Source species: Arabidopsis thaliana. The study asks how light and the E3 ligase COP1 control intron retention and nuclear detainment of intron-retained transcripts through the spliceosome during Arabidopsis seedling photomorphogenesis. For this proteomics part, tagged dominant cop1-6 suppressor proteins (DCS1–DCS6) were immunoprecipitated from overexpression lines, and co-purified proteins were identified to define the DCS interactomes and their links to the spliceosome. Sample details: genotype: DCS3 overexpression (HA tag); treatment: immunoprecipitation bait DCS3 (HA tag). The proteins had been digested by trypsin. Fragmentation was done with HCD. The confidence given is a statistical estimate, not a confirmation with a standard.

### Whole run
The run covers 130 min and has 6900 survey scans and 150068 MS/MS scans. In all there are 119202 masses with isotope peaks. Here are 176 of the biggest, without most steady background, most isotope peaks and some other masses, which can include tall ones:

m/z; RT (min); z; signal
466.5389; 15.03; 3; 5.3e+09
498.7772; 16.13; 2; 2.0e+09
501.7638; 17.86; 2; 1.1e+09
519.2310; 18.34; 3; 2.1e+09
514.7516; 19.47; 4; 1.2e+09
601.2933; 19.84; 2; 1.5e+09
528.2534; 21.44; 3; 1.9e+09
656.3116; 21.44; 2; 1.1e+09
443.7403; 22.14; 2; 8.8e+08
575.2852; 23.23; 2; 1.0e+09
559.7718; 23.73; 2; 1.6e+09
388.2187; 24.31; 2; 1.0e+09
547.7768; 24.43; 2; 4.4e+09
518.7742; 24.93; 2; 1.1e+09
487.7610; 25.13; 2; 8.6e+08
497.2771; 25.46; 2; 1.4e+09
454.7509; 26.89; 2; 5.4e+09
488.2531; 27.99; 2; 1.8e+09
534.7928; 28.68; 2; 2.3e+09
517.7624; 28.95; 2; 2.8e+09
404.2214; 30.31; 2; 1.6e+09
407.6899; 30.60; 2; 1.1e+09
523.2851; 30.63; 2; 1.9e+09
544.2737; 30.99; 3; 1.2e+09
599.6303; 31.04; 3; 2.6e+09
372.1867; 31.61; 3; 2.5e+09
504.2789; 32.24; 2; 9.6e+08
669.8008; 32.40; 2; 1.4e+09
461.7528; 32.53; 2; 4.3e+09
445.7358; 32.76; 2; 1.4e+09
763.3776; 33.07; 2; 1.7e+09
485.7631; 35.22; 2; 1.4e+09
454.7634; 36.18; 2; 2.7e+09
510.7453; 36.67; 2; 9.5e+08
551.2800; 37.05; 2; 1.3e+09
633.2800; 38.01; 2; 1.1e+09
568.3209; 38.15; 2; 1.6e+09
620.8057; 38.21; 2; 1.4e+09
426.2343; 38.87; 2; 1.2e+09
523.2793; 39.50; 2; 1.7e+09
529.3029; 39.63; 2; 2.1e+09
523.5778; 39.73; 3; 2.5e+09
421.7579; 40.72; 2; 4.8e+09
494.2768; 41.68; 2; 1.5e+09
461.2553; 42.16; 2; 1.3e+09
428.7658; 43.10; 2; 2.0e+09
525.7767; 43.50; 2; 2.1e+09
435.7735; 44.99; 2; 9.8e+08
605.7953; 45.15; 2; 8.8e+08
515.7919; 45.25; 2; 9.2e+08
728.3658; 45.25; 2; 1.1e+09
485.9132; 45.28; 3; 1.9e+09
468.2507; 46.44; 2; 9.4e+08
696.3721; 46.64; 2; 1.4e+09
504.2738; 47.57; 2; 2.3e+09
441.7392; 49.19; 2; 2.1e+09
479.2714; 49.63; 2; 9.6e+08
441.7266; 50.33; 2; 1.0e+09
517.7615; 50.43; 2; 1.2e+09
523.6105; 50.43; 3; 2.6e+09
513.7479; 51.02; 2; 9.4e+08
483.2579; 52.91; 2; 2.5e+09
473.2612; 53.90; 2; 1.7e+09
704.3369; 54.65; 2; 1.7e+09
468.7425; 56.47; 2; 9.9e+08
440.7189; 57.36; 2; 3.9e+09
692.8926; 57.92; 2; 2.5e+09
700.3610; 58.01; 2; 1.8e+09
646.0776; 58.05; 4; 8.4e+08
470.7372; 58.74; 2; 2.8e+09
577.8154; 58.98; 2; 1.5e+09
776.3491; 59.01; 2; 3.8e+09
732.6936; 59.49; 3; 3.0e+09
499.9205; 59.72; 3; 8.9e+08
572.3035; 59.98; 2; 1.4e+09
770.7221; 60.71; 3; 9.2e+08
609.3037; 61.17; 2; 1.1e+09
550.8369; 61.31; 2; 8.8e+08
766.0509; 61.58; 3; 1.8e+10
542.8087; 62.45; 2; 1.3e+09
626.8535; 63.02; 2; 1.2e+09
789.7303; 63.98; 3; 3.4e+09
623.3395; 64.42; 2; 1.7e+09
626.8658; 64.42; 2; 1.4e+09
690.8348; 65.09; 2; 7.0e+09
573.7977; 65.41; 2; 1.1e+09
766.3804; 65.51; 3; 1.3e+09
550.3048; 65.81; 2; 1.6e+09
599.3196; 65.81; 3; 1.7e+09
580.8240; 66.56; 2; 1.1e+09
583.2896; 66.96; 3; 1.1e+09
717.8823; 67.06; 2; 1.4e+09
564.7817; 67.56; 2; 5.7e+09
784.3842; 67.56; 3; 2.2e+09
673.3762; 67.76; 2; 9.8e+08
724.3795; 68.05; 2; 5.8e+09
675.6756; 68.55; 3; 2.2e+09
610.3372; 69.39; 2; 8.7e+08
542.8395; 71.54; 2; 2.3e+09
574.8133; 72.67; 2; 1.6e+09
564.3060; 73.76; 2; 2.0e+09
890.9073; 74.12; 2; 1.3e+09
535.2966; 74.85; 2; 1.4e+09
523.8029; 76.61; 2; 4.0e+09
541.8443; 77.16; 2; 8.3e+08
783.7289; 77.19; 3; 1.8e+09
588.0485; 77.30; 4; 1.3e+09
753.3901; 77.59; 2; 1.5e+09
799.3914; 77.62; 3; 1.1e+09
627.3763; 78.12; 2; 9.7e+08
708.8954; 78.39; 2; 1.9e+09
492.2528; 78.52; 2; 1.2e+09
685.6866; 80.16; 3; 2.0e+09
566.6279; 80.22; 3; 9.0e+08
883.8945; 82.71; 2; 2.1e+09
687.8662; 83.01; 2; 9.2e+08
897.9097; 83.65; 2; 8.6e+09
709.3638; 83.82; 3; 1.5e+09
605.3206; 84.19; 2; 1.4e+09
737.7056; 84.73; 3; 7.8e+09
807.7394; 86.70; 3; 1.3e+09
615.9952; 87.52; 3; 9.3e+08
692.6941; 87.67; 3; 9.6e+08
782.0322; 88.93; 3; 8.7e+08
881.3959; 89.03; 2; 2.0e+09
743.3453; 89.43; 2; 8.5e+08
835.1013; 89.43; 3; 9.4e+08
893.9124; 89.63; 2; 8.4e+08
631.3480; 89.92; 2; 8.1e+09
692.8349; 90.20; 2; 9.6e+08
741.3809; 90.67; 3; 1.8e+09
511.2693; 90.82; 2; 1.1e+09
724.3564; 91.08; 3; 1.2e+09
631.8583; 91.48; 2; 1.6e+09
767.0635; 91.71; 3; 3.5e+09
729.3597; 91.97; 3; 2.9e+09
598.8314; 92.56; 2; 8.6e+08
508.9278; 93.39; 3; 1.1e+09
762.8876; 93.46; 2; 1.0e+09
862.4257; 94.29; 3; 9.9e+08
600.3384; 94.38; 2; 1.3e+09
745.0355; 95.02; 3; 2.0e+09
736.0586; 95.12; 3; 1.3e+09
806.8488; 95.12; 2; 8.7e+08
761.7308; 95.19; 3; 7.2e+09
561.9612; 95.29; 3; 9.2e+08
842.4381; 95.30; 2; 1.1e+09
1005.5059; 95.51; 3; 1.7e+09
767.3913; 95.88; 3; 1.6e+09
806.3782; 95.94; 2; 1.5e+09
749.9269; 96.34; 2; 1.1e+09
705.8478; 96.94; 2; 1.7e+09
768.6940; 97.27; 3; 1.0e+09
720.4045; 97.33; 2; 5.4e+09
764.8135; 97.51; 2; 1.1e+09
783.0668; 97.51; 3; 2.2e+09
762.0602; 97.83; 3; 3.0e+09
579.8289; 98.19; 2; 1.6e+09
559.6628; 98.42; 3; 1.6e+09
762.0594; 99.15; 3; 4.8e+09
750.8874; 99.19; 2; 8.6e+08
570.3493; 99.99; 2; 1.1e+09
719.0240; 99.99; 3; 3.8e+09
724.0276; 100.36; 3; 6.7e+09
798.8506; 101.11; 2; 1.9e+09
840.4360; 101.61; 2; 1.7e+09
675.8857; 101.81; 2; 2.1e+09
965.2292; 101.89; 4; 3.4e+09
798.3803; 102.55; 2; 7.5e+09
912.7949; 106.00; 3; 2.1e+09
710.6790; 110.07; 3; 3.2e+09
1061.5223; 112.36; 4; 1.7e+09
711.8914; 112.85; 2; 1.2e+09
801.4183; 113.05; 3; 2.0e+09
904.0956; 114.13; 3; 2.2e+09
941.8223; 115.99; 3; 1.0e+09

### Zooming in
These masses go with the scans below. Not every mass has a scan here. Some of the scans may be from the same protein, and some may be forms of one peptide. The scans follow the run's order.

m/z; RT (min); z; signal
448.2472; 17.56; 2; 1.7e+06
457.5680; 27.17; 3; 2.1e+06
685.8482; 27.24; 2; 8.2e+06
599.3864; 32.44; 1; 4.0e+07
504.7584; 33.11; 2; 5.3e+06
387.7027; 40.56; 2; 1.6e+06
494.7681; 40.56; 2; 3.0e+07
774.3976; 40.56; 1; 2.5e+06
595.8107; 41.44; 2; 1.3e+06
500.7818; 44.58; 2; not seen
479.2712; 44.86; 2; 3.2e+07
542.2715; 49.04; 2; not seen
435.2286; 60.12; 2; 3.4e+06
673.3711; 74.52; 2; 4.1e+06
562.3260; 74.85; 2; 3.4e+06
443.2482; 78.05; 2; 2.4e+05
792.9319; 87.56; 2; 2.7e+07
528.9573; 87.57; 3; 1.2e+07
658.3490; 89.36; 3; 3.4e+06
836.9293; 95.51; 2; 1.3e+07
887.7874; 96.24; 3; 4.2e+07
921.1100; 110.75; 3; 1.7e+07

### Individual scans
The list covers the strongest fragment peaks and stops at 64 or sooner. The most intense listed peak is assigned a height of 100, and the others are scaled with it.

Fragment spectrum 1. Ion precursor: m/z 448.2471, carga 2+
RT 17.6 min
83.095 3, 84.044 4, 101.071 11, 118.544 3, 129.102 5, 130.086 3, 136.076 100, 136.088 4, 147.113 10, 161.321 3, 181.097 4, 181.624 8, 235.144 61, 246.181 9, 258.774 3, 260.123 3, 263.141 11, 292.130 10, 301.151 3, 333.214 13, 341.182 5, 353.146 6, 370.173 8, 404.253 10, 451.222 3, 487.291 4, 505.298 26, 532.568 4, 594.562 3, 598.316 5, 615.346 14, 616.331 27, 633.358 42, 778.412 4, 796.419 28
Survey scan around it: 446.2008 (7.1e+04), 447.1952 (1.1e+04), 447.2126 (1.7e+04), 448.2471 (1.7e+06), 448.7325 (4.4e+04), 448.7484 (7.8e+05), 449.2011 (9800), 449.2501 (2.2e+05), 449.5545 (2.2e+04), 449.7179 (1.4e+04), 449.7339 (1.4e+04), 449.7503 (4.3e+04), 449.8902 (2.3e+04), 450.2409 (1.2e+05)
Sequence: VYQTASVK 0.99
From: Pre-mRNA-processing factor 19 homolog 2 (PRP19B, O22785)
Explained peaks: 84.044 Q-NH3 immonium; 101.071 Q immonium; 129.102 y1-H2O; 130.086 y1-NH3; 136.076 Y immonium; 147.113 y1; 235.144 a2; 246.181 y2; 260.123 internal-TAS; 263.141 b2; 292.130 internal-YQ; 301.151 internal-QTA; 333.214 y3; 404.253 y4; 487.291 y5-H2O; 505.298 y5; 615.346 y6-H2O; 616.331 y6-NH3; 633.358 y6; 778.412 y7-H2O; 796.419 y7

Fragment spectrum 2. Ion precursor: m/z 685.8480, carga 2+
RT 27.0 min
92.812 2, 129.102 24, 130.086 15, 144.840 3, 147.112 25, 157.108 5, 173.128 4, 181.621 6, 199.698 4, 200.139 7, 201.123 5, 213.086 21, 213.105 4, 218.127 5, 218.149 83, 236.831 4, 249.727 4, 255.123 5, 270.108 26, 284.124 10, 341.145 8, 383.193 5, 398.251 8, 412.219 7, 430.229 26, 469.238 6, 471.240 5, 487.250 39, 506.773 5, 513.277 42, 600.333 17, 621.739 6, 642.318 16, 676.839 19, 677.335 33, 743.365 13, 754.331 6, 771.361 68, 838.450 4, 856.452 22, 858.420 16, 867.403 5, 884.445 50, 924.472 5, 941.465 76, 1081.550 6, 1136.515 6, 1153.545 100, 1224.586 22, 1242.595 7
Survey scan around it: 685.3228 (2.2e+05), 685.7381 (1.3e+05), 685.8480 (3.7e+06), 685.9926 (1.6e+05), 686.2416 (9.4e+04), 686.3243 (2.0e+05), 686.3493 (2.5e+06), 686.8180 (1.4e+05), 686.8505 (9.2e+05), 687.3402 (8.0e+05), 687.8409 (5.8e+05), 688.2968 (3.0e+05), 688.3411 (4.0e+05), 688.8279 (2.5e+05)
Sequence: RAAVDEELGPDAK 0.99
From: Pre-mRNA-processing factor 19 homolog 2 (PRP19B, O22785)
Explained peaks: 129.102 y1-H2O; 130.086 y1-NH3; 147.112 y1; 200.139 y2-H2O; 201.123 y2-NH3; 213.086 internal-PD; 218.149 y2; 270.108 internal-GPD; 284.124 internal-PDA; 341.145 internal-GPDA; 383.193 internal-LGPD; 398.251 b4; 412.219 y4-H2O; 430.229 y4; 469.238 y5-H2O; 471.240 b9++; 487.250 y5; 513.277 b5; 600.333 y6; 642.318 b6; 676.839 prec-H2O++; 677.335 prec-NH3++; 743.365 a7; 754.331 b7-NH3; 771.361 b7; 856.452 a8; 858.420 y8; 884.445 b8; 941.465 b9; 1136.515 b11-NH3; 1153.545 b11; 1224.586 b12

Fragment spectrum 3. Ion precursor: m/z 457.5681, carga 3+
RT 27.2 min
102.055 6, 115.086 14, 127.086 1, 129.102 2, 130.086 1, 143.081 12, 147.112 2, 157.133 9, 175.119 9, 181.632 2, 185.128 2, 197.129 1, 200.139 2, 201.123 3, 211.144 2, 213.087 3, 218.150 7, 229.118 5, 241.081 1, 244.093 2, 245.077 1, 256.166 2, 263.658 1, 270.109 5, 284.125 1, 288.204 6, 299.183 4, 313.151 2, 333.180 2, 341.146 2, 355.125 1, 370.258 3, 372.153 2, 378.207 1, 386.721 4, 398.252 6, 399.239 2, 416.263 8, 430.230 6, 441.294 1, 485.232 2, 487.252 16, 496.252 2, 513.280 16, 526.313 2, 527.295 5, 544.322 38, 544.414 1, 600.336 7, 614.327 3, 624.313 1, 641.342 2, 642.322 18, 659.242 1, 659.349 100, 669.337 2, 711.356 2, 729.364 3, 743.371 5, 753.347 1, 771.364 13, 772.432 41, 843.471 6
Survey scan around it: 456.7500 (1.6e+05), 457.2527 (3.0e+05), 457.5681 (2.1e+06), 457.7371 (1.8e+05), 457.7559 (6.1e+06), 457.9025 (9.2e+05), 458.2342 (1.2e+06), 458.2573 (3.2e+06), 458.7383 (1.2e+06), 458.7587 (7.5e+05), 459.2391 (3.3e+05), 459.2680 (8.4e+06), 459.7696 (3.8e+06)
The same neutral mass as scan 2, in a different charge state and at about the same time. Recurring here: scan 2's b5, b6, b7, y1, y2, y4, y5 and y6.
Sequence: RAAVDEELGPDAK 0.99
From: Pre-mRNA-processing factor 19 homolog 2 (PRP19B, O22785)
Explained peaks: 102.055 E immonium; 129.102 y1-H2O; 130.086 y1-NH3; 147.112 y1; 200.139 y2-H2O; 201.123 y2-NH3; 218.150 y2; 270.109 internal-GPD; 284.125 internal-PDA; 299.183 b3; 313.151 b6-NH3++; 333.180 y3; 341.146 internal-GPDA; 370.258 a4; 398.252 b4; 430.230 y4; 487.252 y5; 496.252 b5-NH3; 513.280 b5; 600.336 y6; 614.327 a6; 624.313 b6-H2O; 642.322 b6; 743.371 a7; 753.347 b7-H2O; 771.364 b7

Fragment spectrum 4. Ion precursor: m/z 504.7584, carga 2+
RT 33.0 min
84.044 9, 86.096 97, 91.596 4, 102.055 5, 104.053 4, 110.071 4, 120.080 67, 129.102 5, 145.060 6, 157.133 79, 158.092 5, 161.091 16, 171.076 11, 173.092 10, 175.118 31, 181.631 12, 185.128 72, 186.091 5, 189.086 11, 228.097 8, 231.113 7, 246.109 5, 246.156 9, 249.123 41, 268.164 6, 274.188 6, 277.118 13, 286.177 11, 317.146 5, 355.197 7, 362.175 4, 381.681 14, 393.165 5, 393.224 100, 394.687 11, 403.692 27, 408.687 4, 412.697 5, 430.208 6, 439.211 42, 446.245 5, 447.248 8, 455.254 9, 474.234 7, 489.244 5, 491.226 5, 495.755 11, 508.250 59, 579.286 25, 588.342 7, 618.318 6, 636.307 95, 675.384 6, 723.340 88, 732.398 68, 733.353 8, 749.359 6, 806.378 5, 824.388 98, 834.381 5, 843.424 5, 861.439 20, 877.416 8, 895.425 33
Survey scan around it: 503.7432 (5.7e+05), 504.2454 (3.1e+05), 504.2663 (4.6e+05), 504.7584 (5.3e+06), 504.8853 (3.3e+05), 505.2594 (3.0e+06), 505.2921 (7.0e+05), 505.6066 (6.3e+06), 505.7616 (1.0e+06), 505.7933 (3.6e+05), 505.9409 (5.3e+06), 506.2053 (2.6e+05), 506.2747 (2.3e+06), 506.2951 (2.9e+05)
Sequence: FEGSSNLVR 0.99
From: Protein EXORDIUM-like 3 (EXL3, Q9FHM9)
Explained peaks: 84.044 E-H2O immonium; 86.096 L/I immonium; 102.055 E immonium; 120.080 F immonium; 158.092 y1-NH3; 175.118 y1; 249.123 a2; 274.188 y2; 277.118 b2; 495.755 prec-H2O++; 588.342 y5; 675.384 y6; 732.398 y7; 843.424 y8-H2O; 861.439 y8

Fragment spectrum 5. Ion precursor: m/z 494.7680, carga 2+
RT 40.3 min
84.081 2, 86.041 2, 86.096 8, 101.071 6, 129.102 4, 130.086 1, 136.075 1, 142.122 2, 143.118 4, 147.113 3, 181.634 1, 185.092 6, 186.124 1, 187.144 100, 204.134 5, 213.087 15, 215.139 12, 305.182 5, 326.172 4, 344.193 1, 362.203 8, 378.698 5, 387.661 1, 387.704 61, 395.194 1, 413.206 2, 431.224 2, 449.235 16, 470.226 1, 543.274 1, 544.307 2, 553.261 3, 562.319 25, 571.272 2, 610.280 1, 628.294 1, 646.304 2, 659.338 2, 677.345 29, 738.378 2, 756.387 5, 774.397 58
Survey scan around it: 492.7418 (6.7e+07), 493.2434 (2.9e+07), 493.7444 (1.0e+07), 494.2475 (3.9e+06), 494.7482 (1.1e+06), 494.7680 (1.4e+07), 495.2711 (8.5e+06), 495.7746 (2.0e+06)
Sequence: TLPDLSGTGK 0.99
From: Pre-mRNA-processing factor 19 homolog 2 (PRP19B, O22785) (or a close relative)
Explained peaks: 84.081 K-NH3 immonium; 86.096 L/I immonium; 129.102 y1-H2O; 130.086 y1-NH3; 147.113 y1; 185.092 internal-PD-CO; 186.124 y2-H2O; 187.144 a2; 204.134 y2; 213.087 internal-PD; 215.139 b2; 305.182 y3; 326.172 internal-LPD; 344.193 y4-H2O; 362.203 y4; 378.698 y8-H2O++; 387.704 y8++; 413.206 internal-PDLS; 431.224 y5-H2O; 449.235 y5; 470.226 internal-PDLSG; 544.307 y6-H2O; 562.319 y6; 571.272 internal-PDLSGT; 659.338 y7-H2O; 677.345 y7; 756.387 y8-H2O; 774.397 y8

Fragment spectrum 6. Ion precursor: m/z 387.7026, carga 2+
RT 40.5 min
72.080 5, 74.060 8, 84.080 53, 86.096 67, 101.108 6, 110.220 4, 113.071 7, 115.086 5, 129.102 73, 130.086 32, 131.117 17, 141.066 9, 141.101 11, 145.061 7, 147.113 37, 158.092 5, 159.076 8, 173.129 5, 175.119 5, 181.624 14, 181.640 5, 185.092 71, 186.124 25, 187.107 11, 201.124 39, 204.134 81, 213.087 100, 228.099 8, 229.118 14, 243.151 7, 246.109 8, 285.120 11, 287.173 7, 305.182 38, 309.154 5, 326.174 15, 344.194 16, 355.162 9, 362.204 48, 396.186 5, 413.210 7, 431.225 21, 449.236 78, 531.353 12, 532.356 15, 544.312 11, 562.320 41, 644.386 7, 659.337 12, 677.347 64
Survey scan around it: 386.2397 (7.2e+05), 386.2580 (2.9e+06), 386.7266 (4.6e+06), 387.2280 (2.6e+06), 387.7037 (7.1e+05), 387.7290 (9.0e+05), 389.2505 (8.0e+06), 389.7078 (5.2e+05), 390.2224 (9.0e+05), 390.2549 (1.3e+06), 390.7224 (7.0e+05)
Compared with scan 5, the neutral mass is about 214.13 Da lighter. The two peak together, so the shorter may have broken off the longer in the ion source. Shared peaks include scan 5's y1, y2, y3, y4, y5, y6 and y7.
Sequence: PDLSGTGK 0.99
From: Pre-mRNA-processing factor 19 homolog 2 (PRP19B, O22785) (or a close relative)
Explained peaks: 74.060 T immonium; 84.080 K-NH3 immonium; 86.096 L/I immonium; 101.108 K immonium; 129.102 y1-H2O; 130.086 y1-NH3; 141.066 internal-GT-H2O; 145.061 internal-SG; 147.113 y1; 159.076 internal-GT; 173.129 internal-LS-CO; 185.092 a2; 186.124 y2-H2O; 187.107 y2-NH3; 201.124 internal-LS; 204.134 y2; 213.087 b2; 228.099 internal-SGT-H2O; 229.118 internal-DL; 246.109 internal-SGT; 287.173 y3-H2O; 305.182 y3; 326.174 b3; 344.194 y4-H2O; 362.204 y4; 431.225 y5-H2O; 449.236 y5; 544.312 y6-H2O; 562.320 y6; 659.337 y7-H2O; 677.347 y7

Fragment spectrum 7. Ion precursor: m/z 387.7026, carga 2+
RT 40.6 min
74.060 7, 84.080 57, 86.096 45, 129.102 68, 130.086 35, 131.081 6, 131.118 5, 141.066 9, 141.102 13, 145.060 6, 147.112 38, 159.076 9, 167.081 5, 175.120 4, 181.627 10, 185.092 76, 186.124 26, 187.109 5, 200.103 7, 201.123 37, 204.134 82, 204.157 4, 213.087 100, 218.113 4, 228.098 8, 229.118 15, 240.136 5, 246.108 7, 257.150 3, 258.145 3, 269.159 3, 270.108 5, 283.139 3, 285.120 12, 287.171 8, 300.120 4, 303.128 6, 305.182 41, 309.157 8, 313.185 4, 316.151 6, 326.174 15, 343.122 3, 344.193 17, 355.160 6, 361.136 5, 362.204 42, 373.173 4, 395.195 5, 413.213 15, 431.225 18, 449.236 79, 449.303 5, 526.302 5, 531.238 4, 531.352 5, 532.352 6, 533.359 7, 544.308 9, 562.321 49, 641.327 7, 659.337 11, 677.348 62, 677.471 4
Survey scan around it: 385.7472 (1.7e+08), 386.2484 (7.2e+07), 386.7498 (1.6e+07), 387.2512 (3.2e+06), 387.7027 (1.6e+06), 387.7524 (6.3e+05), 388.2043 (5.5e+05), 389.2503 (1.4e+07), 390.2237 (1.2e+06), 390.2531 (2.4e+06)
The same precursor as scan 6 and at about the same time. The peaks in common include that scan's b3, y1, y2, y3, y4, y5, y6 and y7.
Sequence: PDLSGTGK 0.99
From: Pre-mRNA-processing factor 19 homolog 2 (PRP19B, O22785) (or a close relative)
Explained peaks: 74.060 T immonium; 84.080 K-NH3 immonium; 86.096 L/I immonium; 129.102 y1-H2O; 130.086 y1-NH3; 131.081 internal-GT-CO; 141.066 internal-GT-H2O; 145.060 internal-SG; 147.112 y1; 159.076 internal-GT; 185.092 a2; 186.124 y2-H2O; 187.109 y2-NH3; 201.123 internal-LS; 204.134 y2; 213.087 b2; 228.098 internal-SGT-H2O; 229.118 internal-DL; 240.136 internal-LSG-H2O; 246.108 internal-SGT; 258.145 internal-LSG; 287.171 y3-H2O; 303.128 internal-SGTG; 305.182 y3; 316.151 internal-DLS; 326.174 b3; 344.193 y4-H2O; 362.204 y4; 373.173 internal-DLSG; 395.195 b4-H2O; 431.225 y5-H2O; 449.236 y5; 544.308 y6-H2O; 562.321 y6; 659.337 y7-H2O; 677.348 y7

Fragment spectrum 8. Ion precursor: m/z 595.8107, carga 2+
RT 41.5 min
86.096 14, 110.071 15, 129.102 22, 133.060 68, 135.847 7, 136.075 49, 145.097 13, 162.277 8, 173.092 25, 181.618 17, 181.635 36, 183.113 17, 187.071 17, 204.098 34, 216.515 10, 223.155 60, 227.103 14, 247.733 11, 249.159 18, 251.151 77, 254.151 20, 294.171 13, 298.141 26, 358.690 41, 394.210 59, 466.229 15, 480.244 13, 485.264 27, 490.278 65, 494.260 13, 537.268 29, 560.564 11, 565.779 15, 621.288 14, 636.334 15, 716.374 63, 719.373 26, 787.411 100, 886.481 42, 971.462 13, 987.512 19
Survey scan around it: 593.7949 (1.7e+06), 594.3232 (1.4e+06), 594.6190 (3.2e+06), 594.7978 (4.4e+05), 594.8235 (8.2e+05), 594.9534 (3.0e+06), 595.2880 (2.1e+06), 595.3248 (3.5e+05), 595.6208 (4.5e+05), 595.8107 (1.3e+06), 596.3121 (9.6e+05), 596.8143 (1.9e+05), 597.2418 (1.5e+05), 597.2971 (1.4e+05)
Sequence: HIPAAPEAVTAN 0.99
From: Pre-mRNA-processing factor 19 homolog 2 (PRP19B, O22785)
Explained peaks: 86.096 L/I immonium; 110.071 H immonium; 133.060 y1; 145.097 internal-TA-CO; 173.092 internal-TA; 187.071 y2-NH3; 204.098 y2; 223.155 a2; 227.103 internal-PE; 251.151 b2; 294.171 b6++; 298.141 internal-APE; 358.690 b7++; 394.210 b8++; 466.229 internal-PAAPE; 485.264 b10-H2O++; 490.278 b5; 537.268 internal-PAAPEA; 716.374 b7; 787.411 b8; 886.481 b9

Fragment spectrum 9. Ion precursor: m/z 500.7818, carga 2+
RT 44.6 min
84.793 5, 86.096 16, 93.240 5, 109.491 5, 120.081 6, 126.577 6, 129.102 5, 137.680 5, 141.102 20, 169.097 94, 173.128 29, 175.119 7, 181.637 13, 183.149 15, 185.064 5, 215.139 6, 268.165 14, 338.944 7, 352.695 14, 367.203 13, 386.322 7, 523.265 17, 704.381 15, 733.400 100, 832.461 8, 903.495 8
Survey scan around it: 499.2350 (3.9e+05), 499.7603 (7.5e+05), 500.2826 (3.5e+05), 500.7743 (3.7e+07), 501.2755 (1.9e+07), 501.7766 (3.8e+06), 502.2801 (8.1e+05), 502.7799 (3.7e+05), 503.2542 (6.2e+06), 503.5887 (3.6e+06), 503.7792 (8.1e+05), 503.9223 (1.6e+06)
Sequence: PAVPIGGAYR 0.99
From: Glucose-1-phosphate adenylyltransferase large subunit 1, chloroplastic (ADG2, P55229)
Explained peaks: 86.096 L/I immonium; 141.102 a2; 169.097 b2; 175.119 y1; 268.165 b3; 367.203 y7++; 523.265 y5; 733.400 y7; 832.461 y8; 903.495 y9

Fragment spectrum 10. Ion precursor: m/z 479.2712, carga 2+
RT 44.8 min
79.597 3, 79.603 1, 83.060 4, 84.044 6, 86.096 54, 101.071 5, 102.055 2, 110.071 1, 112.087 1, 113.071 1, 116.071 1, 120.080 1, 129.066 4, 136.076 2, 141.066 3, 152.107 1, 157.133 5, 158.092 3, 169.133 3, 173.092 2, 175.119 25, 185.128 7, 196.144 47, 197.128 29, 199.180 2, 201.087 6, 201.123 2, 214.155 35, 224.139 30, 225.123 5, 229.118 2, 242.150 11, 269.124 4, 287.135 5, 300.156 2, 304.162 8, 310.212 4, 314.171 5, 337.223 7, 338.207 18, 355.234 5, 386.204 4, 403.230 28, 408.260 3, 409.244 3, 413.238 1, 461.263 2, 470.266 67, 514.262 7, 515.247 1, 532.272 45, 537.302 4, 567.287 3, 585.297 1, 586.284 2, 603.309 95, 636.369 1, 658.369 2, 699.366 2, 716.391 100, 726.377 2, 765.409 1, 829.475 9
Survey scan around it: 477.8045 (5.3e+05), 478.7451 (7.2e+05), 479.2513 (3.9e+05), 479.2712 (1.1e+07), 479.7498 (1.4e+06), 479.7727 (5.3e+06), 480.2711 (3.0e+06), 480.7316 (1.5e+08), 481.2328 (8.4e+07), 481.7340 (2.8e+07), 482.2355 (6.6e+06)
Sequence: QLLAEVER 0.99
From: Pre-mRNA-processing factor 19 homolog 2 (PRP19B, O22785)
Explained peaks: 84.044 E-H2O immonium; 86.096 L/I immonium; 101.071 a1; 102.055 E immonium; 112.087 R-NH3 immonium; 157.133 internal-LA-CO; 158.092 y1-NH3; 173.092 internal-AE-CO; 175.119 y1; 185.128 internal-LA; 201.087 internal-AE; 201.123 internal-EV-CO; 214.155 a2; 224.139 b2-H2O; 225.123 b2-NH3; 229.118 internal-EV; 242.150 b2; 287.135 y2-NH3; 300.156 internal-AEV; 304.162 y2; 314.171 internal-LAE; 337.223 b3-H2O; 338.207 b3-NH3; 355.234 b3; 386.204 y3-NH3; 403.230 y3; 408.260 b4-H2O; 409.244 b4-NH3; 413.238 internal-LAEV; 470.266 prec-H2O++; 514.262 y4-H2O; 515.247 y4-NH3; 532.272 y4; 537.302 b5-H2O; 585.297 y5-H2O; 586.284 y5-NH3; 603.309 y5; 636.369 b6-H2O; 699.366 y6-NH3; 716.391 y6; 765.409 b7-H2O; 829.475 y7

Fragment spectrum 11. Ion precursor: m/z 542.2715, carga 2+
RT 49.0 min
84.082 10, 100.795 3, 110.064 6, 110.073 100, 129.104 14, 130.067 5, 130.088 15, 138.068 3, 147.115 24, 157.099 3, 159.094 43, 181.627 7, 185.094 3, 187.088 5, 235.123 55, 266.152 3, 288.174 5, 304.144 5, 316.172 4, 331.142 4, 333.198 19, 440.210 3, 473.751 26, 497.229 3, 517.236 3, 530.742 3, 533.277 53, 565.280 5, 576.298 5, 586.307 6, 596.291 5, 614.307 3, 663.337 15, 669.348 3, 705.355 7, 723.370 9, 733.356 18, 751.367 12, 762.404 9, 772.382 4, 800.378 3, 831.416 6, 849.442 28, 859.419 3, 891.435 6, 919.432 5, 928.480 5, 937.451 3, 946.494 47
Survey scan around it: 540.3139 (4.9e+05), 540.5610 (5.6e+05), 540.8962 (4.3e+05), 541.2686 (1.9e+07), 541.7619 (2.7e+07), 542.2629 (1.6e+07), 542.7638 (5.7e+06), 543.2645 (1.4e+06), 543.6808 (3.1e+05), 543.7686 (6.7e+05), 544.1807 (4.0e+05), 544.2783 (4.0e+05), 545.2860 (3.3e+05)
Sequence: HPSVSGWWK 0.99
From: Protein EXORDIUM-like 3 (EXL3, Q9FHM9)
Explained peaks: 84.082 K-NH3 immonium; 110.073 H immonium; 129.104 y1-H2O; 130.088 y1-NH3; 147.115 y1; 157.099 internal-PS-CO; 159.094 W immonium; 185.094 internal-PS; 235.123 b2; 304.144 b3-H2O; 316.172 y2-NH3; 333.198 y2; 473.751 y8++; 533.277 prec-H2O++; 565.280 b6; 576.298 y4; 614.307 internal-PSVSGW; 663.337 y5; 723.370 a7; 733.356 b7-H2O; 751.367 b7; 762.404 y6; 849.442 y7; 919.432 b8-H2O; 928.480 y8-H2O; 937.451 b8; 946.494 y8

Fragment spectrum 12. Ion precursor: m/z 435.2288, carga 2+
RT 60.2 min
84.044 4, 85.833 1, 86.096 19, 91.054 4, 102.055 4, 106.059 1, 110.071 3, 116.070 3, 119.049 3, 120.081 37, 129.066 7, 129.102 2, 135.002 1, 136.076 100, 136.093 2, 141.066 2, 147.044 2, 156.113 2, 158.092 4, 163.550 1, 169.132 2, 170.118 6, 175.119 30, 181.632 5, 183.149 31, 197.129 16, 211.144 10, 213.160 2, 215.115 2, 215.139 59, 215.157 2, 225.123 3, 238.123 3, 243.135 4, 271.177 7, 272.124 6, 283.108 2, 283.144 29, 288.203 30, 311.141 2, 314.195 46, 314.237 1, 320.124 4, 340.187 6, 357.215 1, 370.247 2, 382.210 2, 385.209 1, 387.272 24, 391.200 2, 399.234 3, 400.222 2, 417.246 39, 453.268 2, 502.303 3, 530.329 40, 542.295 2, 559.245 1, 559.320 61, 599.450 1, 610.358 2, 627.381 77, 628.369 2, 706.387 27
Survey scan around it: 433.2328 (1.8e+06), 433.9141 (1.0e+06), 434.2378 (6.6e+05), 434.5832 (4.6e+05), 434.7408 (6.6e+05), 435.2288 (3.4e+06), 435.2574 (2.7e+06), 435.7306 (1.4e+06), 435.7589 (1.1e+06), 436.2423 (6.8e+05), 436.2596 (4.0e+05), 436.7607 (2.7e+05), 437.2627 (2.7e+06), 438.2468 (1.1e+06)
Sequence: YFGDVLR 0.99
From: ARM repeat superfamily protein (IMB4, Q8W498)
Explained peaks: 86.096 L/I immonium; 120.081 F immonium; 136.076 Y immonium; 158.092 y1-NH3; 175.119 y1; 213.160 internal-VL; 271.177 y2-NH3; 272.124 internal-GDV; 283.144 a2; 288.203 y2; 311.141 b2; 320.124 internal-FGD; 370.247 y3-NH3; 385.209 internal-GDVL; 387.272 y3; 502.303 y4; 542.295 y5-NH3; 559.320 y5; 706.387 y6

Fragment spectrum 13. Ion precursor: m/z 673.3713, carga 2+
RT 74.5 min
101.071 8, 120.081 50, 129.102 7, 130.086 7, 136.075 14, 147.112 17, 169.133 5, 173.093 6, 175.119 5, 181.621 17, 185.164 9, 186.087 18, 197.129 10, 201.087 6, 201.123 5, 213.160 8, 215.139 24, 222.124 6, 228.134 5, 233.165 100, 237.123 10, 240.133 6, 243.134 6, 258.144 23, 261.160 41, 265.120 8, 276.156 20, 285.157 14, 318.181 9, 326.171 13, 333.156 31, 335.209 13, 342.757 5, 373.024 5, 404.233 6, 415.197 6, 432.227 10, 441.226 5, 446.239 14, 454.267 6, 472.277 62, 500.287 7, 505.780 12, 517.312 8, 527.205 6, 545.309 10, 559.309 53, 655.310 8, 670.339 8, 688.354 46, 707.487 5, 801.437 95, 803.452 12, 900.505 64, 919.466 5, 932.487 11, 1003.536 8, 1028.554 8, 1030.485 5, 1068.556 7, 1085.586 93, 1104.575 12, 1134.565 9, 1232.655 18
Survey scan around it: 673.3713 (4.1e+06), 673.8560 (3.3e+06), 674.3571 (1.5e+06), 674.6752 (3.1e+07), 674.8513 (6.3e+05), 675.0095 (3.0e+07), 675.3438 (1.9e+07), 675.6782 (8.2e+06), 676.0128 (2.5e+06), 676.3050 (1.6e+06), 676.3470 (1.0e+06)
Sequence: IFGQVLESPVEK 0.99
From: ARM repeat superfamily protein (IMB4, Q8W498)
Explained peaks: 101.071 Q immonium; 120.081 F immonium; 129.102 y1-H2O; 130.086 y1-NH3; 147.112 y1; 169.133 internal-PV-CO; 185.164 internal-VL-CO; 186.087 internal-GQ; 197.129 internal-PV; 213.160 internal-VL; 215.139 internal-LE-CO; 228.134 internal-QV; 233.165 a2; 243.134 internal-LE; 258.144 y2-H2O; 261.160 b2; 276.156 y2; 285.157 internal-GQV; 318.181 b3; 326.171 internal-PVE; 333.156 internal-FGQ; 432.227 internal-FGQV; 446.239 b4; 454.267 y4-H2O; 472.277 y4; 505.780 y9-H2O++; 517.312 a5; 545.309 b5; 559.309 y5; 670.339 y6-H2O; 688.354 y6; 801.437 y7; 900.505 y8; 1028.554 y9; 1068.556 y10-NH3; 1085.586 y10; 1232.655 y11

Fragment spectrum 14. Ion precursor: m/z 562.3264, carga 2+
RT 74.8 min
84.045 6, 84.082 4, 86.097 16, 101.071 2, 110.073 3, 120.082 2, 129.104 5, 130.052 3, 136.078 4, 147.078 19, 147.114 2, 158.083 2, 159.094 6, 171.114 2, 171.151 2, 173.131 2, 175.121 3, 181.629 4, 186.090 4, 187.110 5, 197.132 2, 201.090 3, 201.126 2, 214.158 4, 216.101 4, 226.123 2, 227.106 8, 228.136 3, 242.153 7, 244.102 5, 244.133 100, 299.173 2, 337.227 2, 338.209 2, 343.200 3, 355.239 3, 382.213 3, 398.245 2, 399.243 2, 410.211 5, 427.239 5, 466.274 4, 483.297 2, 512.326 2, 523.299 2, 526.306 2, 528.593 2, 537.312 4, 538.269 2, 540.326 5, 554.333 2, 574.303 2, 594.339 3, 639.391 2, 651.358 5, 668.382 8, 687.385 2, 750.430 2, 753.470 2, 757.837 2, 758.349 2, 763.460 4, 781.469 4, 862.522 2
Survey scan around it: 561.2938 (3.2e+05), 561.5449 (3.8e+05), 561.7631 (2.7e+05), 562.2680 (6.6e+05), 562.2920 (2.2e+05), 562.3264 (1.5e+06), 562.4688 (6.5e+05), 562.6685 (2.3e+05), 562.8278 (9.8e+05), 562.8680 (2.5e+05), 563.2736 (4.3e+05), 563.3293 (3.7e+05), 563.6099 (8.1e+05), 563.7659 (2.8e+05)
Sequence: QIIQAGGIVPQ 0.99
From: Histidine-containing phosphotransfer protein 2 (AHP2, Q9ZNV8)
Explained peaks: 84.045 Q-NH3 immonium; 86.097 L/I immonium; 101.071 a1; 130.052 y1-NH3; 147.078 y1; 171.114 internal-GI; 186.090 internal-AGG; 197.132 internal-VP; 214.158 a2; 226.123 y2-H2O; 227.106 y2-NH3; 228.136 internal-GGI; 242.153 b2; 244.133 y2; 299.173 internal-AGGI; 337.227 b3-H2O; 338.209 b3-NH3; 343.200 y3; 355.239 b3; 466.274 b4-NH3; 483.297 b4; 537.312 b5-NH3; 554.333 b5; 594.339 b6-NH3; 651.358 b7-NH3; 668.382 b7; 753.470 a8; 763.460 b8-H2O; 781.469 b8; 862.522 b9-H2O

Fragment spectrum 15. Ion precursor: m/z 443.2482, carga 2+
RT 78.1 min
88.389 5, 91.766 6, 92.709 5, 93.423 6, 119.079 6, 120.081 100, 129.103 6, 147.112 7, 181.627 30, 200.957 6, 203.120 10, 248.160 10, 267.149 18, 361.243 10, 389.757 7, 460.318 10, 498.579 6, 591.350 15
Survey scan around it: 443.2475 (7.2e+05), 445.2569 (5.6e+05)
Sequence: FFMVLTK 0.98
From: ARM repeat superfamily protein (IMB4, Q8W498)
Explained peaks: 120.081 F immonium; 129.103 y1-H2O; 147.112 y1; 248.160 y2; 267.149 a2; 361.243 y3; 591.350 y5

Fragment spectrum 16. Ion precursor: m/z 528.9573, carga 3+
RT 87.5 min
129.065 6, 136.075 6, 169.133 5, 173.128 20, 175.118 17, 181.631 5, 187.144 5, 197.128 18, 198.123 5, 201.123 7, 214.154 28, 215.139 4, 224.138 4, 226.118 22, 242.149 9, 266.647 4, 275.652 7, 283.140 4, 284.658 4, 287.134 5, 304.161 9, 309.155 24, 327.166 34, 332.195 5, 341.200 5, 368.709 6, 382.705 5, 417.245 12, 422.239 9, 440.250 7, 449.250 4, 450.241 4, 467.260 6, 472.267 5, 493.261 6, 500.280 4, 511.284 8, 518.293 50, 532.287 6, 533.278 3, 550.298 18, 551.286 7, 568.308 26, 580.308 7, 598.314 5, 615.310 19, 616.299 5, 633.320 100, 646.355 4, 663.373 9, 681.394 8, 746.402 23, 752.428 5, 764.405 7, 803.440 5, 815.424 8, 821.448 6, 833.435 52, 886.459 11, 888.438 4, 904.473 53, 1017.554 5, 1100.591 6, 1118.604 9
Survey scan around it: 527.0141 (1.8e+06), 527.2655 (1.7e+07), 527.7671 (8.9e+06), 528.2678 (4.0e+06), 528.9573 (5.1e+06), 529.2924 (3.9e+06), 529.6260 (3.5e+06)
Sequence: QIPQTLASIDTLER 0.99
From: Pre-mRNA-processing factor 19 homolog 2 (PRP19B, O22785)
Explained peaks: 173.128 internal-SI-CO; 175.118 y1; 187.144 internal-TL-CO; 197.128 internal-TL-H2O; 198.123 internal-PQ-CO; 201.123 internal-SI; 214.154 a2; 215.139 internal-TL; 224.138 b2-H2O; 226.118 internal-PQ; 242.149 b2; 287.134 y2-NH3; 304.161 y2; 309.155 internal-PQT-H2O; 327.166 internal-PQT; 417.245 y3; 440.250 internal-IPQT; 449.250 b4-H2O; 467.260 b4; 500.280 y4-H2O; 511.284 internal-PQTLA; 518.293 y4; 550.298 b5-H2O; 551.286 b5-NH3; 568.308 b5; 615.310 y5-H2O; 616.299 y5-NH3; 633.320 y5; 681.394 b6; 746.402 y6; 752.428 b7; 815.424 y7-H2O; 821.448 b8-H2O; 833.435 y7; 886.459 y8-H2O; 904.473 y8; 1017.554 y9; 1100.591 y10-H2O; 1118.604 y10

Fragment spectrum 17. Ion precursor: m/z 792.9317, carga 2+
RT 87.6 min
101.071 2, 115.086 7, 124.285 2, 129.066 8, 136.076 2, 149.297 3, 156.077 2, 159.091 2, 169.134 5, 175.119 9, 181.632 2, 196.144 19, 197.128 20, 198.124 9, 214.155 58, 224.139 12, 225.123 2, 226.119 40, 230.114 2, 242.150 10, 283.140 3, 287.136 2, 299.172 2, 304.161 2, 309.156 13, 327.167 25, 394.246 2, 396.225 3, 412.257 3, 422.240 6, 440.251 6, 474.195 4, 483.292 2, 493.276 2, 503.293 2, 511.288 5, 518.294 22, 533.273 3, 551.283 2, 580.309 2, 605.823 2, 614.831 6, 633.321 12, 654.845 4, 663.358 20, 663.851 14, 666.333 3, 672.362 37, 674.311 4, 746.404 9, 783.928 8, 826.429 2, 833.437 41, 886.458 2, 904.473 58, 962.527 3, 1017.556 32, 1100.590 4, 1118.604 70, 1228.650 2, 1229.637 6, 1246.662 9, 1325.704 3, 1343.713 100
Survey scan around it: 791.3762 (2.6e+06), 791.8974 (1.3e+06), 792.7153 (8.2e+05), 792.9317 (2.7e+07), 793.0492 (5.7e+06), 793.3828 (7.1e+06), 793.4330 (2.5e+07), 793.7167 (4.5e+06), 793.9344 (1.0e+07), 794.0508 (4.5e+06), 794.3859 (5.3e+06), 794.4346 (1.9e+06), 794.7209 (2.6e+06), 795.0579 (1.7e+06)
Same neutral mass as scan 16, in a different charge state and at about the same time. The peaks in common include scan 16's y2, y4, y5, y6, y7, y8, y9 and y10.
Sequence: QIPQTLASIDTLER 0.99
From: Pre-mRNA-processing factor 19 homolog 2 (PRP19B, O22785)
Explained peaks: 101.071 a1; 175.119 y1; 198.124 internal-PQ-CO; 214.155 a2; 224.139 b2-H2O; 225.123 b2-NH3; 226.119 internal-PQ; 230.114 internal-QT; 242.150 b2; 287.136 y2-NH3; 304.161 y2; 309.156 internal-PQT-H2O; 327.167 internal-PQT; 440.251 internal-IPQT; 511.288 internal-PQTLA; 518.294 y4; 551.283 b5-NH3; 614.831 y11-H2O++; 633.321 y5; 663.358 y12-H2O++; 663.851 y12-NH3++; 672.362 y12++; 746.404 y6; 783.928 prec-H2O++; 833.437 y7; 886.458 y8-H2O; 904.473 y8; 1017.556 y9; 1100.590 y10-H2O; 1118.604 y10; 1228.650 y11-H2O; 1229.637 y11-NH3; 1246.662 y11; 1325.704 y12-H2O; 1343.713 y12

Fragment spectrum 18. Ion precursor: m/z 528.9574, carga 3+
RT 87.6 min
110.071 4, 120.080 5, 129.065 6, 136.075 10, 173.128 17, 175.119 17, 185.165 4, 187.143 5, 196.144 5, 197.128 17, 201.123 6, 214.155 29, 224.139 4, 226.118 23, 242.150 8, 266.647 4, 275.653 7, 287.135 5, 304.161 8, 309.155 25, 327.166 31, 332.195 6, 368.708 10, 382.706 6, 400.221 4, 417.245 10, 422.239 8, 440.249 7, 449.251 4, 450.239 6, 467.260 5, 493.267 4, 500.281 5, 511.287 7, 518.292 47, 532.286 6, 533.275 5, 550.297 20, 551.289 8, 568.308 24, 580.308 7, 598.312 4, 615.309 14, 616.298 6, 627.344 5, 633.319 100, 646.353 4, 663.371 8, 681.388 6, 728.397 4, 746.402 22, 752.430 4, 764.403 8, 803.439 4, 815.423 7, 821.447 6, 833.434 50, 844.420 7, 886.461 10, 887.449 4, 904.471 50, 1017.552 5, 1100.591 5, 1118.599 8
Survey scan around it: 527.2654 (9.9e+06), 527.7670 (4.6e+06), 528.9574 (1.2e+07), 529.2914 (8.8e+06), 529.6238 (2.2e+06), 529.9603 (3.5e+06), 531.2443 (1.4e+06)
The same precursor as scan 16 and at about the same time. Recurring here: that scan's y3, y4, y5, y6, y7, y8, y9 and y10.
Sequence: QIPQTLASIDTLER 0.99
From: Pre-mRNA-processing factor 19 homolog 2 (PRP19B, O22785)
Explained peaks: 173.128 internal-SI-CO; 175.119 y1; 201.123 internal-SI; 214.155 a2; 224.139 b2-H2O; 226.118 internal-PQ; 242.150 b2; 287.135 y2-NH3; 304.161 y2; 309.155 internal-PQT-H2O; 327.166 internal-PQT; 400.221 y3-NH3; 417.245 y3; 440.249 internal-IPQT; 449.251 b4-H2O; 467.260 b4; 500.281 y4-H2O; 511.287 internal-PQTLA; 518.292 y4; 550.297 b5-H2O; 568.308 b5; 615.309 y5-H2O; 616.298 y5-NH3; 633.319 y5; 681.388 b6; 728.397 y6-H2O; 746.402 y6; 752.430 b7; 815.423 y7-H2O; 821.447 b8-H2O; 833.434 y7; 886.461 y8-H2O; 887.449 y8-NH3; 904.471 y8; 1017.552 y9; 1100.591 y10-H2O; 1118.599 y10

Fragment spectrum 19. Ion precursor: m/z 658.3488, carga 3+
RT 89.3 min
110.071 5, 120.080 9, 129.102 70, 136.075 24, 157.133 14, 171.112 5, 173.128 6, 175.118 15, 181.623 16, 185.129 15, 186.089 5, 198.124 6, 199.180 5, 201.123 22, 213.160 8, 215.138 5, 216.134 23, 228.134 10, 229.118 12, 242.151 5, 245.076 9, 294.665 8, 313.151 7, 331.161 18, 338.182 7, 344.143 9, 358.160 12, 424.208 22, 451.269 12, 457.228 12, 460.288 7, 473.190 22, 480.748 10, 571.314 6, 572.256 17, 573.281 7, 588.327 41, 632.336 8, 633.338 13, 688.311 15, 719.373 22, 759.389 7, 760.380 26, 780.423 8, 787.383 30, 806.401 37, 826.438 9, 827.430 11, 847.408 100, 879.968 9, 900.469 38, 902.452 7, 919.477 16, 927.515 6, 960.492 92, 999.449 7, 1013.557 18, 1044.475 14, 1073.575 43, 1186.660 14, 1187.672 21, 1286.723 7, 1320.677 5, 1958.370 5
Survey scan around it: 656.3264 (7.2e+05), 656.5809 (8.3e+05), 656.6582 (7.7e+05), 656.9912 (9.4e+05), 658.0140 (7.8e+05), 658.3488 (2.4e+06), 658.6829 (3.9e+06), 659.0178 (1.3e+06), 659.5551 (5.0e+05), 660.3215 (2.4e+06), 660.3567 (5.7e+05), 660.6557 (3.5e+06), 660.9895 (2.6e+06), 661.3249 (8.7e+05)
Sequence: SKDIEDVLILSGDHLYR 0.99
From: Glucose-1-phosphate adenylyltransferase large subunit 1, chloroplastic (ADG2, P55229)
Explained peaks: 110.071 H immonium; 136.075 Y immonium; 173.128 internal-LS-CO; 175.118 y1; 198.124 b2-H2O; 201.123 internal-LS; 213.160 internal-VL; 216.134 b2; 229.118 internal-DI; 245.076 internal-ED; 294.665 y4++; 313.151 b3-H2O; 331.161 b3; 338.182 y2; 344.143 internal-EDV; 358.160 internal-DIE; 424.208 y7++; 451.269 y3; 457.228 internal-IEDV; 473.190 internal-DIED; 480.748 y8++; 573.281 b5; 588.327 y4; 688.311 b6; 759.389 a7; 760.380 y6; 787.383 b7; 847.408 y7; 900.469 b8; 960.492 y8; 1013.557 b9; 1073.575 y9; 1186.660 y10; 1187.672 y10 iso1

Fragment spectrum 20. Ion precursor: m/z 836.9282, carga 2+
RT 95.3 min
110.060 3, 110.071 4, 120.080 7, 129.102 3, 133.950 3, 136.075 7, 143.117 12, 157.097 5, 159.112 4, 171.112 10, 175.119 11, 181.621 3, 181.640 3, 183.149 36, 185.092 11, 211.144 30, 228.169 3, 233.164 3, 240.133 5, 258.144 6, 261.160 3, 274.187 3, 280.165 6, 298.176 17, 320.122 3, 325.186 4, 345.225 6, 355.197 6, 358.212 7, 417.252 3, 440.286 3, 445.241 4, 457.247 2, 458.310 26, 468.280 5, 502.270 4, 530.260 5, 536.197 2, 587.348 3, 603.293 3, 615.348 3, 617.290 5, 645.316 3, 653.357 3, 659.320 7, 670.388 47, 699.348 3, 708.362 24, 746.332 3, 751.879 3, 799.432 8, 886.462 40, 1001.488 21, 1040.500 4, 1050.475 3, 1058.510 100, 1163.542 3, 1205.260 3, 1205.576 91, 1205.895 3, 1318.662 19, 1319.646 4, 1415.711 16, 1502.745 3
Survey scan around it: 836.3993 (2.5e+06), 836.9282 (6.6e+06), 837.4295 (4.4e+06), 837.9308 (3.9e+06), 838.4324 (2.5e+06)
Sequence: GISPLFGDSEPDLAVR 0.99
From: ARM repeat superfamily protein (IMB4, Q8W498)
Explained peaks: 120.080 F immonium; 143.117 a2; 157.097 internal-SP-CO; 171.112 b2; 175.119 y1; 183.149 internal-PL-CO; 185.092 internal-SP; 211.144 internal-PL; 233.164 internal-LF-CO; 240.133 b3-H2O; 258.144 b3; 261.160 internal-LF; 274.187 y2; 280.165 internal-ISP-H2O; 298.176 internal-ISP; 320.122 internal-FGD; 345.225 y3; 355.197 b4; 358.212 internal-PLF; 440.286 a5; 445.241 internal-SPLF; 458.310 y4; 468.280 b5; 530.260 internal-PLFGD; 603.293 y11++; 615.348 b6; 617.290 internal-PLFGDS; 653.357 y6-NH3; 670.388 y6; 708.362 y13++; 751.879 y14++; 799.432 y7; 886.462 y8; 1001.488 y9; 1040.500 y10-H2O; 1058.510 y10; 1205.576 y11; 1318.662 y12; 1415.711 y13; 1502.745 y14

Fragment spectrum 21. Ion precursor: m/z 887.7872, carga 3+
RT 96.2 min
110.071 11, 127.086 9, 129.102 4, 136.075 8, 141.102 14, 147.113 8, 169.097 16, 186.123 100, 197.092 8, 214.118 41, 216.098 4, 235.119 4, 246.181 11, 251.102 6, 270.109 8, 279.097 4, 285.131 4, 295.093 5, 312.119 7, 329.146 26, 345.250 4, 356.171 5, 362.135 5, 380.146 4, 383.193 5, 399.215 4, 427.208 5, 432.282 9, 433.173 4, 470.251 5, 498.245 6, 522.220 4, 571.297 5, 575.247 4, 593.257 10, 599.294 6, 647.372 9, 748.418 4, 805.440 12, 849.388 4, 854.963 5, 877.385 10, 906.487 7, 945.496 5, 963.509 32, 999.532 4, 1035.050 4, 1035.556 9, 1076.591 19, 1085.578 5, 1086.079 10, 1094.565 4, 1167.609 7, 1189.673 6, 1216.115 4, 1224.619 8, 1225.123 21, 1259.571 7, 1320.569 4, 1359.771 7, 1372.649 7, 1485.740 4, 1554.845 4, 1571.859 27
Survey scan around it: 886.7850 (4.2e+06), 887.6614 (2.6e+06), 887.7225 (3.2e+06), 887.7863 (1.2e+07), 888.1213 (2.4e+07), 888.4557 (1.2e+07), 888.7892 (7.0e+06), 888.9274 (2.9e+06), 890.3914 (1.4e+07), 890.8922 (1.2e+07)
Sequence: NVDYTAAAFHPDGLILGTGTSQSVVK 0.99
From: Pre-mRNA-processing factor 19 homolog 2 (PRP19B, O22785)
Explained peaks: 110.071 H immonium; 129.102 y1-H2O; 136.075 Y immonium; 147.113 y1; 186.123 a2; 197.092 b2-NH3; 214.118 b2; 216.098 internal-SQ; 235.119 internal-HP; 246.181 y2; 251.102 internal-DY-CO; 270.109 internal-PDG; 279.097 internal-DY; 312.119 b3-NH3; 329.146 b3; 345.250 y3; 356.171 internal-AFH; 362.135 internal-DYT-H2O; 380.146 internal-DYT; 383.193 internal-PDGL; 427.208 internal-AAFH; 432.282 y4; 575.247 b5-H2O; 593.257 b5; 647.372 y6; 748.418 y7; 805.440 y8; 854.963 y17++; 906.487 y9; 945.496 y10-H2O; 963.509 y10; 999.532 y20++; 1035.050 y21++; 1035.556 y21++ iso1; 1076.591 y11; 1085.578 y22++; 1086.079 y22++ iso1; 1189.673 y12; 1216.115 y24-NH3++; 1224.619 y24++; 1225.123 y24++ iso1; 1359.771 y14; 1554.845 y16-NH3; 1571.859 y16

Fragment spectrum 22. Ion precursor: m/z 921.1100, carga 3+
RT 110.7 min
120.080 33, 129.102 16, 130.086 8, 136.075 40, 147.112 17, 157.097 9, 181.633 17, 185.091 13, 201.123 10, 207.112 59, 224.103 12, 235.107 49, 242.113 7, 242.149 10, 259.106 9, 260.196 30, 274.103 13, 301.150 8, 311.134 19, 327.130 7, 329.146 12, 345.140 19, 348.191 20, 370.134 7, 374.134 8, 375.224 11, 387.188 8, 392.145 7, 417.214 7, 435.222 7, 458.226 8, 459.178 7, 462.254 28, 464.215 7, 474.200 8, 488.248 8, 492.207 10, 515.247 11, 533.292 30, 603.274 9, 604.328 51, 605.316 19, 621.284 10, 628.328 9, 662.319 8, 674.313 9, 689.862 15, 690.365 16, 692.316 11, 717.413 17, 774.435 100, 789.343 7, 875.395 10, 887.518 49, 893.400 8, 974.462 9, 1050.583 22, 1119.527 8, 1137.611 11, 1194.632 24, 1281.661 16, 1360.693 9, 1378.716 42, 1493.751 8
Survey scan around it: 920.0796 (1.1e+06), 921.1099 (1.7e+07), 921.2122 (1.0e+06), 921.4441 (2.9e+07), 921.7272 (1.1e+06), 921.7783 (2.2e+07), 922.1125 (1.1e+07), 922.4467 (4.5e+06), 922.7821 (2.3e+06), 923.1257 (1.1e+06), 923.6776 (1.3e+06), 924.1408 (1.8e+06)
Sequence: SFLSADANSVEFDPSGSYLGIAASDIK 0.99
From: Pre-mRNA-processing factor 19 homolog 2 (PRP19B, O22785)
Explained peaks: 120.080 F immonium; 129.102 y1-H2O; 130.086 y1-NH3; 136.075 Y immonium; 147.112 y1; 157.097 internal-PS-CO; 185.091 internal-PS; 201.123 internal-LS; 207.112 a2; 224.103 internal-PSG-H2O; 235.107 b2; 242.113 internal-PSG; 242.149 internal-GIA; 260.196 y2; 274.103 internal-SAD; 301.150 internal-NSV; 329.146 internal-PSGS; 345.140 internal-SADA; 348.191 b3; 374.134 internal-EFD-H2O; 375.224 y3; 387.188 internal-LSAD; 392.145 internal-EFD; 417.214 b4-H2O; 435.222 b4; 462.254 y4; 488.248 b5-H2O; 492.207 internal-PSGSY; 533.292 y5; 603.274 b6-H2O; 604.328 y6; 621.284 b6; 674.313 b7-H2O; 689.862 y14++; 690.365 y14++ iso1; 692.316 b7; 717.413 y7; 774.435 y8; 789.343 b8-NH3; 875.395 b9-H2O; 887.518 y9; 893.400 b9; 974.462 b10-H2O; 1050.583 y10; 1119.527 y22-H2O++; 1137.611 y11; 1194.632 y12; 1281.661 y13; 1378.716 y14; 1493.751 y15

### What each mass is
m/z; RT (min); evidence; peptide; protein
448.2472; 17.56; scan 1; VYQTASVK; PRP19B
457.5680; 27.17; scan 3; RAAVDEELGPDAK; PRP19B
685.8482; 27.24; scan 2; RAAVDEELGPDAK; PRP19B
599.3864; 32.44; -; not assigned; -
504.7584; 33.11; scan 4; FEGSSNLVR; EXL3
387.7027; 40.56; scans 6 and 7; PDLSGTGK; PRP19B (or a close relative)
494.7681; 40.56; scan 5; TLPDLSGTGK; PRP19B (or a close relative)
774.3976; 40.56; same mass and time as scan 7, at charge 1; PDLSGTGK; PRP19B (or a close relative)
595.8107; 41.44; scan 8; HIPAAPEAVTAN; PRP19B
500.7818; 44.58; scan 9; PAVPIGGAYR; ADG2
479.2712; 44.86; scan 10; QLLAEVER; PRP19B
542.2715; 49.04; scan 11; HPSVSGWWK; EXL3
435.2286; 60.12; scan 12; YFGDVLR; IMB4
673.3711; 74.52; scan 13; IFGQVLESPVEK; IMB4
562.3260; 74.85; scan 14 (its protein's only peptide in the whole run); QIIQAGGIVPQ; AHP2 (rests on one peptide)
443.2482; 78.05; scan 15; FFMVLTK; IMB4
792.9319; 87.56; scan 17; QIPQTLASIDTLER; PRP19B
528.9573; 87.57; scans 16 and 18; QIPQTLASIDTLER; PRP19B
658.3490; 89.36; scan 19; SKDIEDVLILSGDHLYR; ADG2
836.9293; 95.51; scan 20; GISPLFGDSEPDLAVR; IMB4
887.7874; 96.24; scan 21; NVDYTAAAFHPDGLILGTGTSQSVVK; PRP19B
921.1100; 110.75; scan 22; SFLSADANSVEFDPSGSYLGIAASDIK; PRP19B

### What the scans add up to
- Scans 1, 2, 3, 5, 6, 7, 8, 10, 16, 17, 18, 21 and 22: 9 peptides of Pre-mRNA-processing factor 19 homolog 2 (PRP19B, O22785). These scans cover residues 127-146, 154-166, 195-208, 353-378, 431-465 and 473-482 of its 525 residues. 2 of the peptides could also come from a close relative.
- Scans 4 and 11: 2 peptides of Protein EXORDIUM-like 3 (EXL3, Q9FHM9). These scans cover residues 46-54 and 99-107 of its 337 residues.
- Scans 9 and 19: 2 peptides of Glucose-1-phosphate adenylyltransferase large subunit 1, chloroplastic (ADG2, P55229). These scans cover residues 113-122 and 206-222 of its 522 residues.
- Scans 12, 13, 15 and 20: 4 peptides of ARM repeat superfamily protein (IMB4, Q8W498). These scans cover residues 508-514, 903-925 and 993-1004 of its 1048 residues.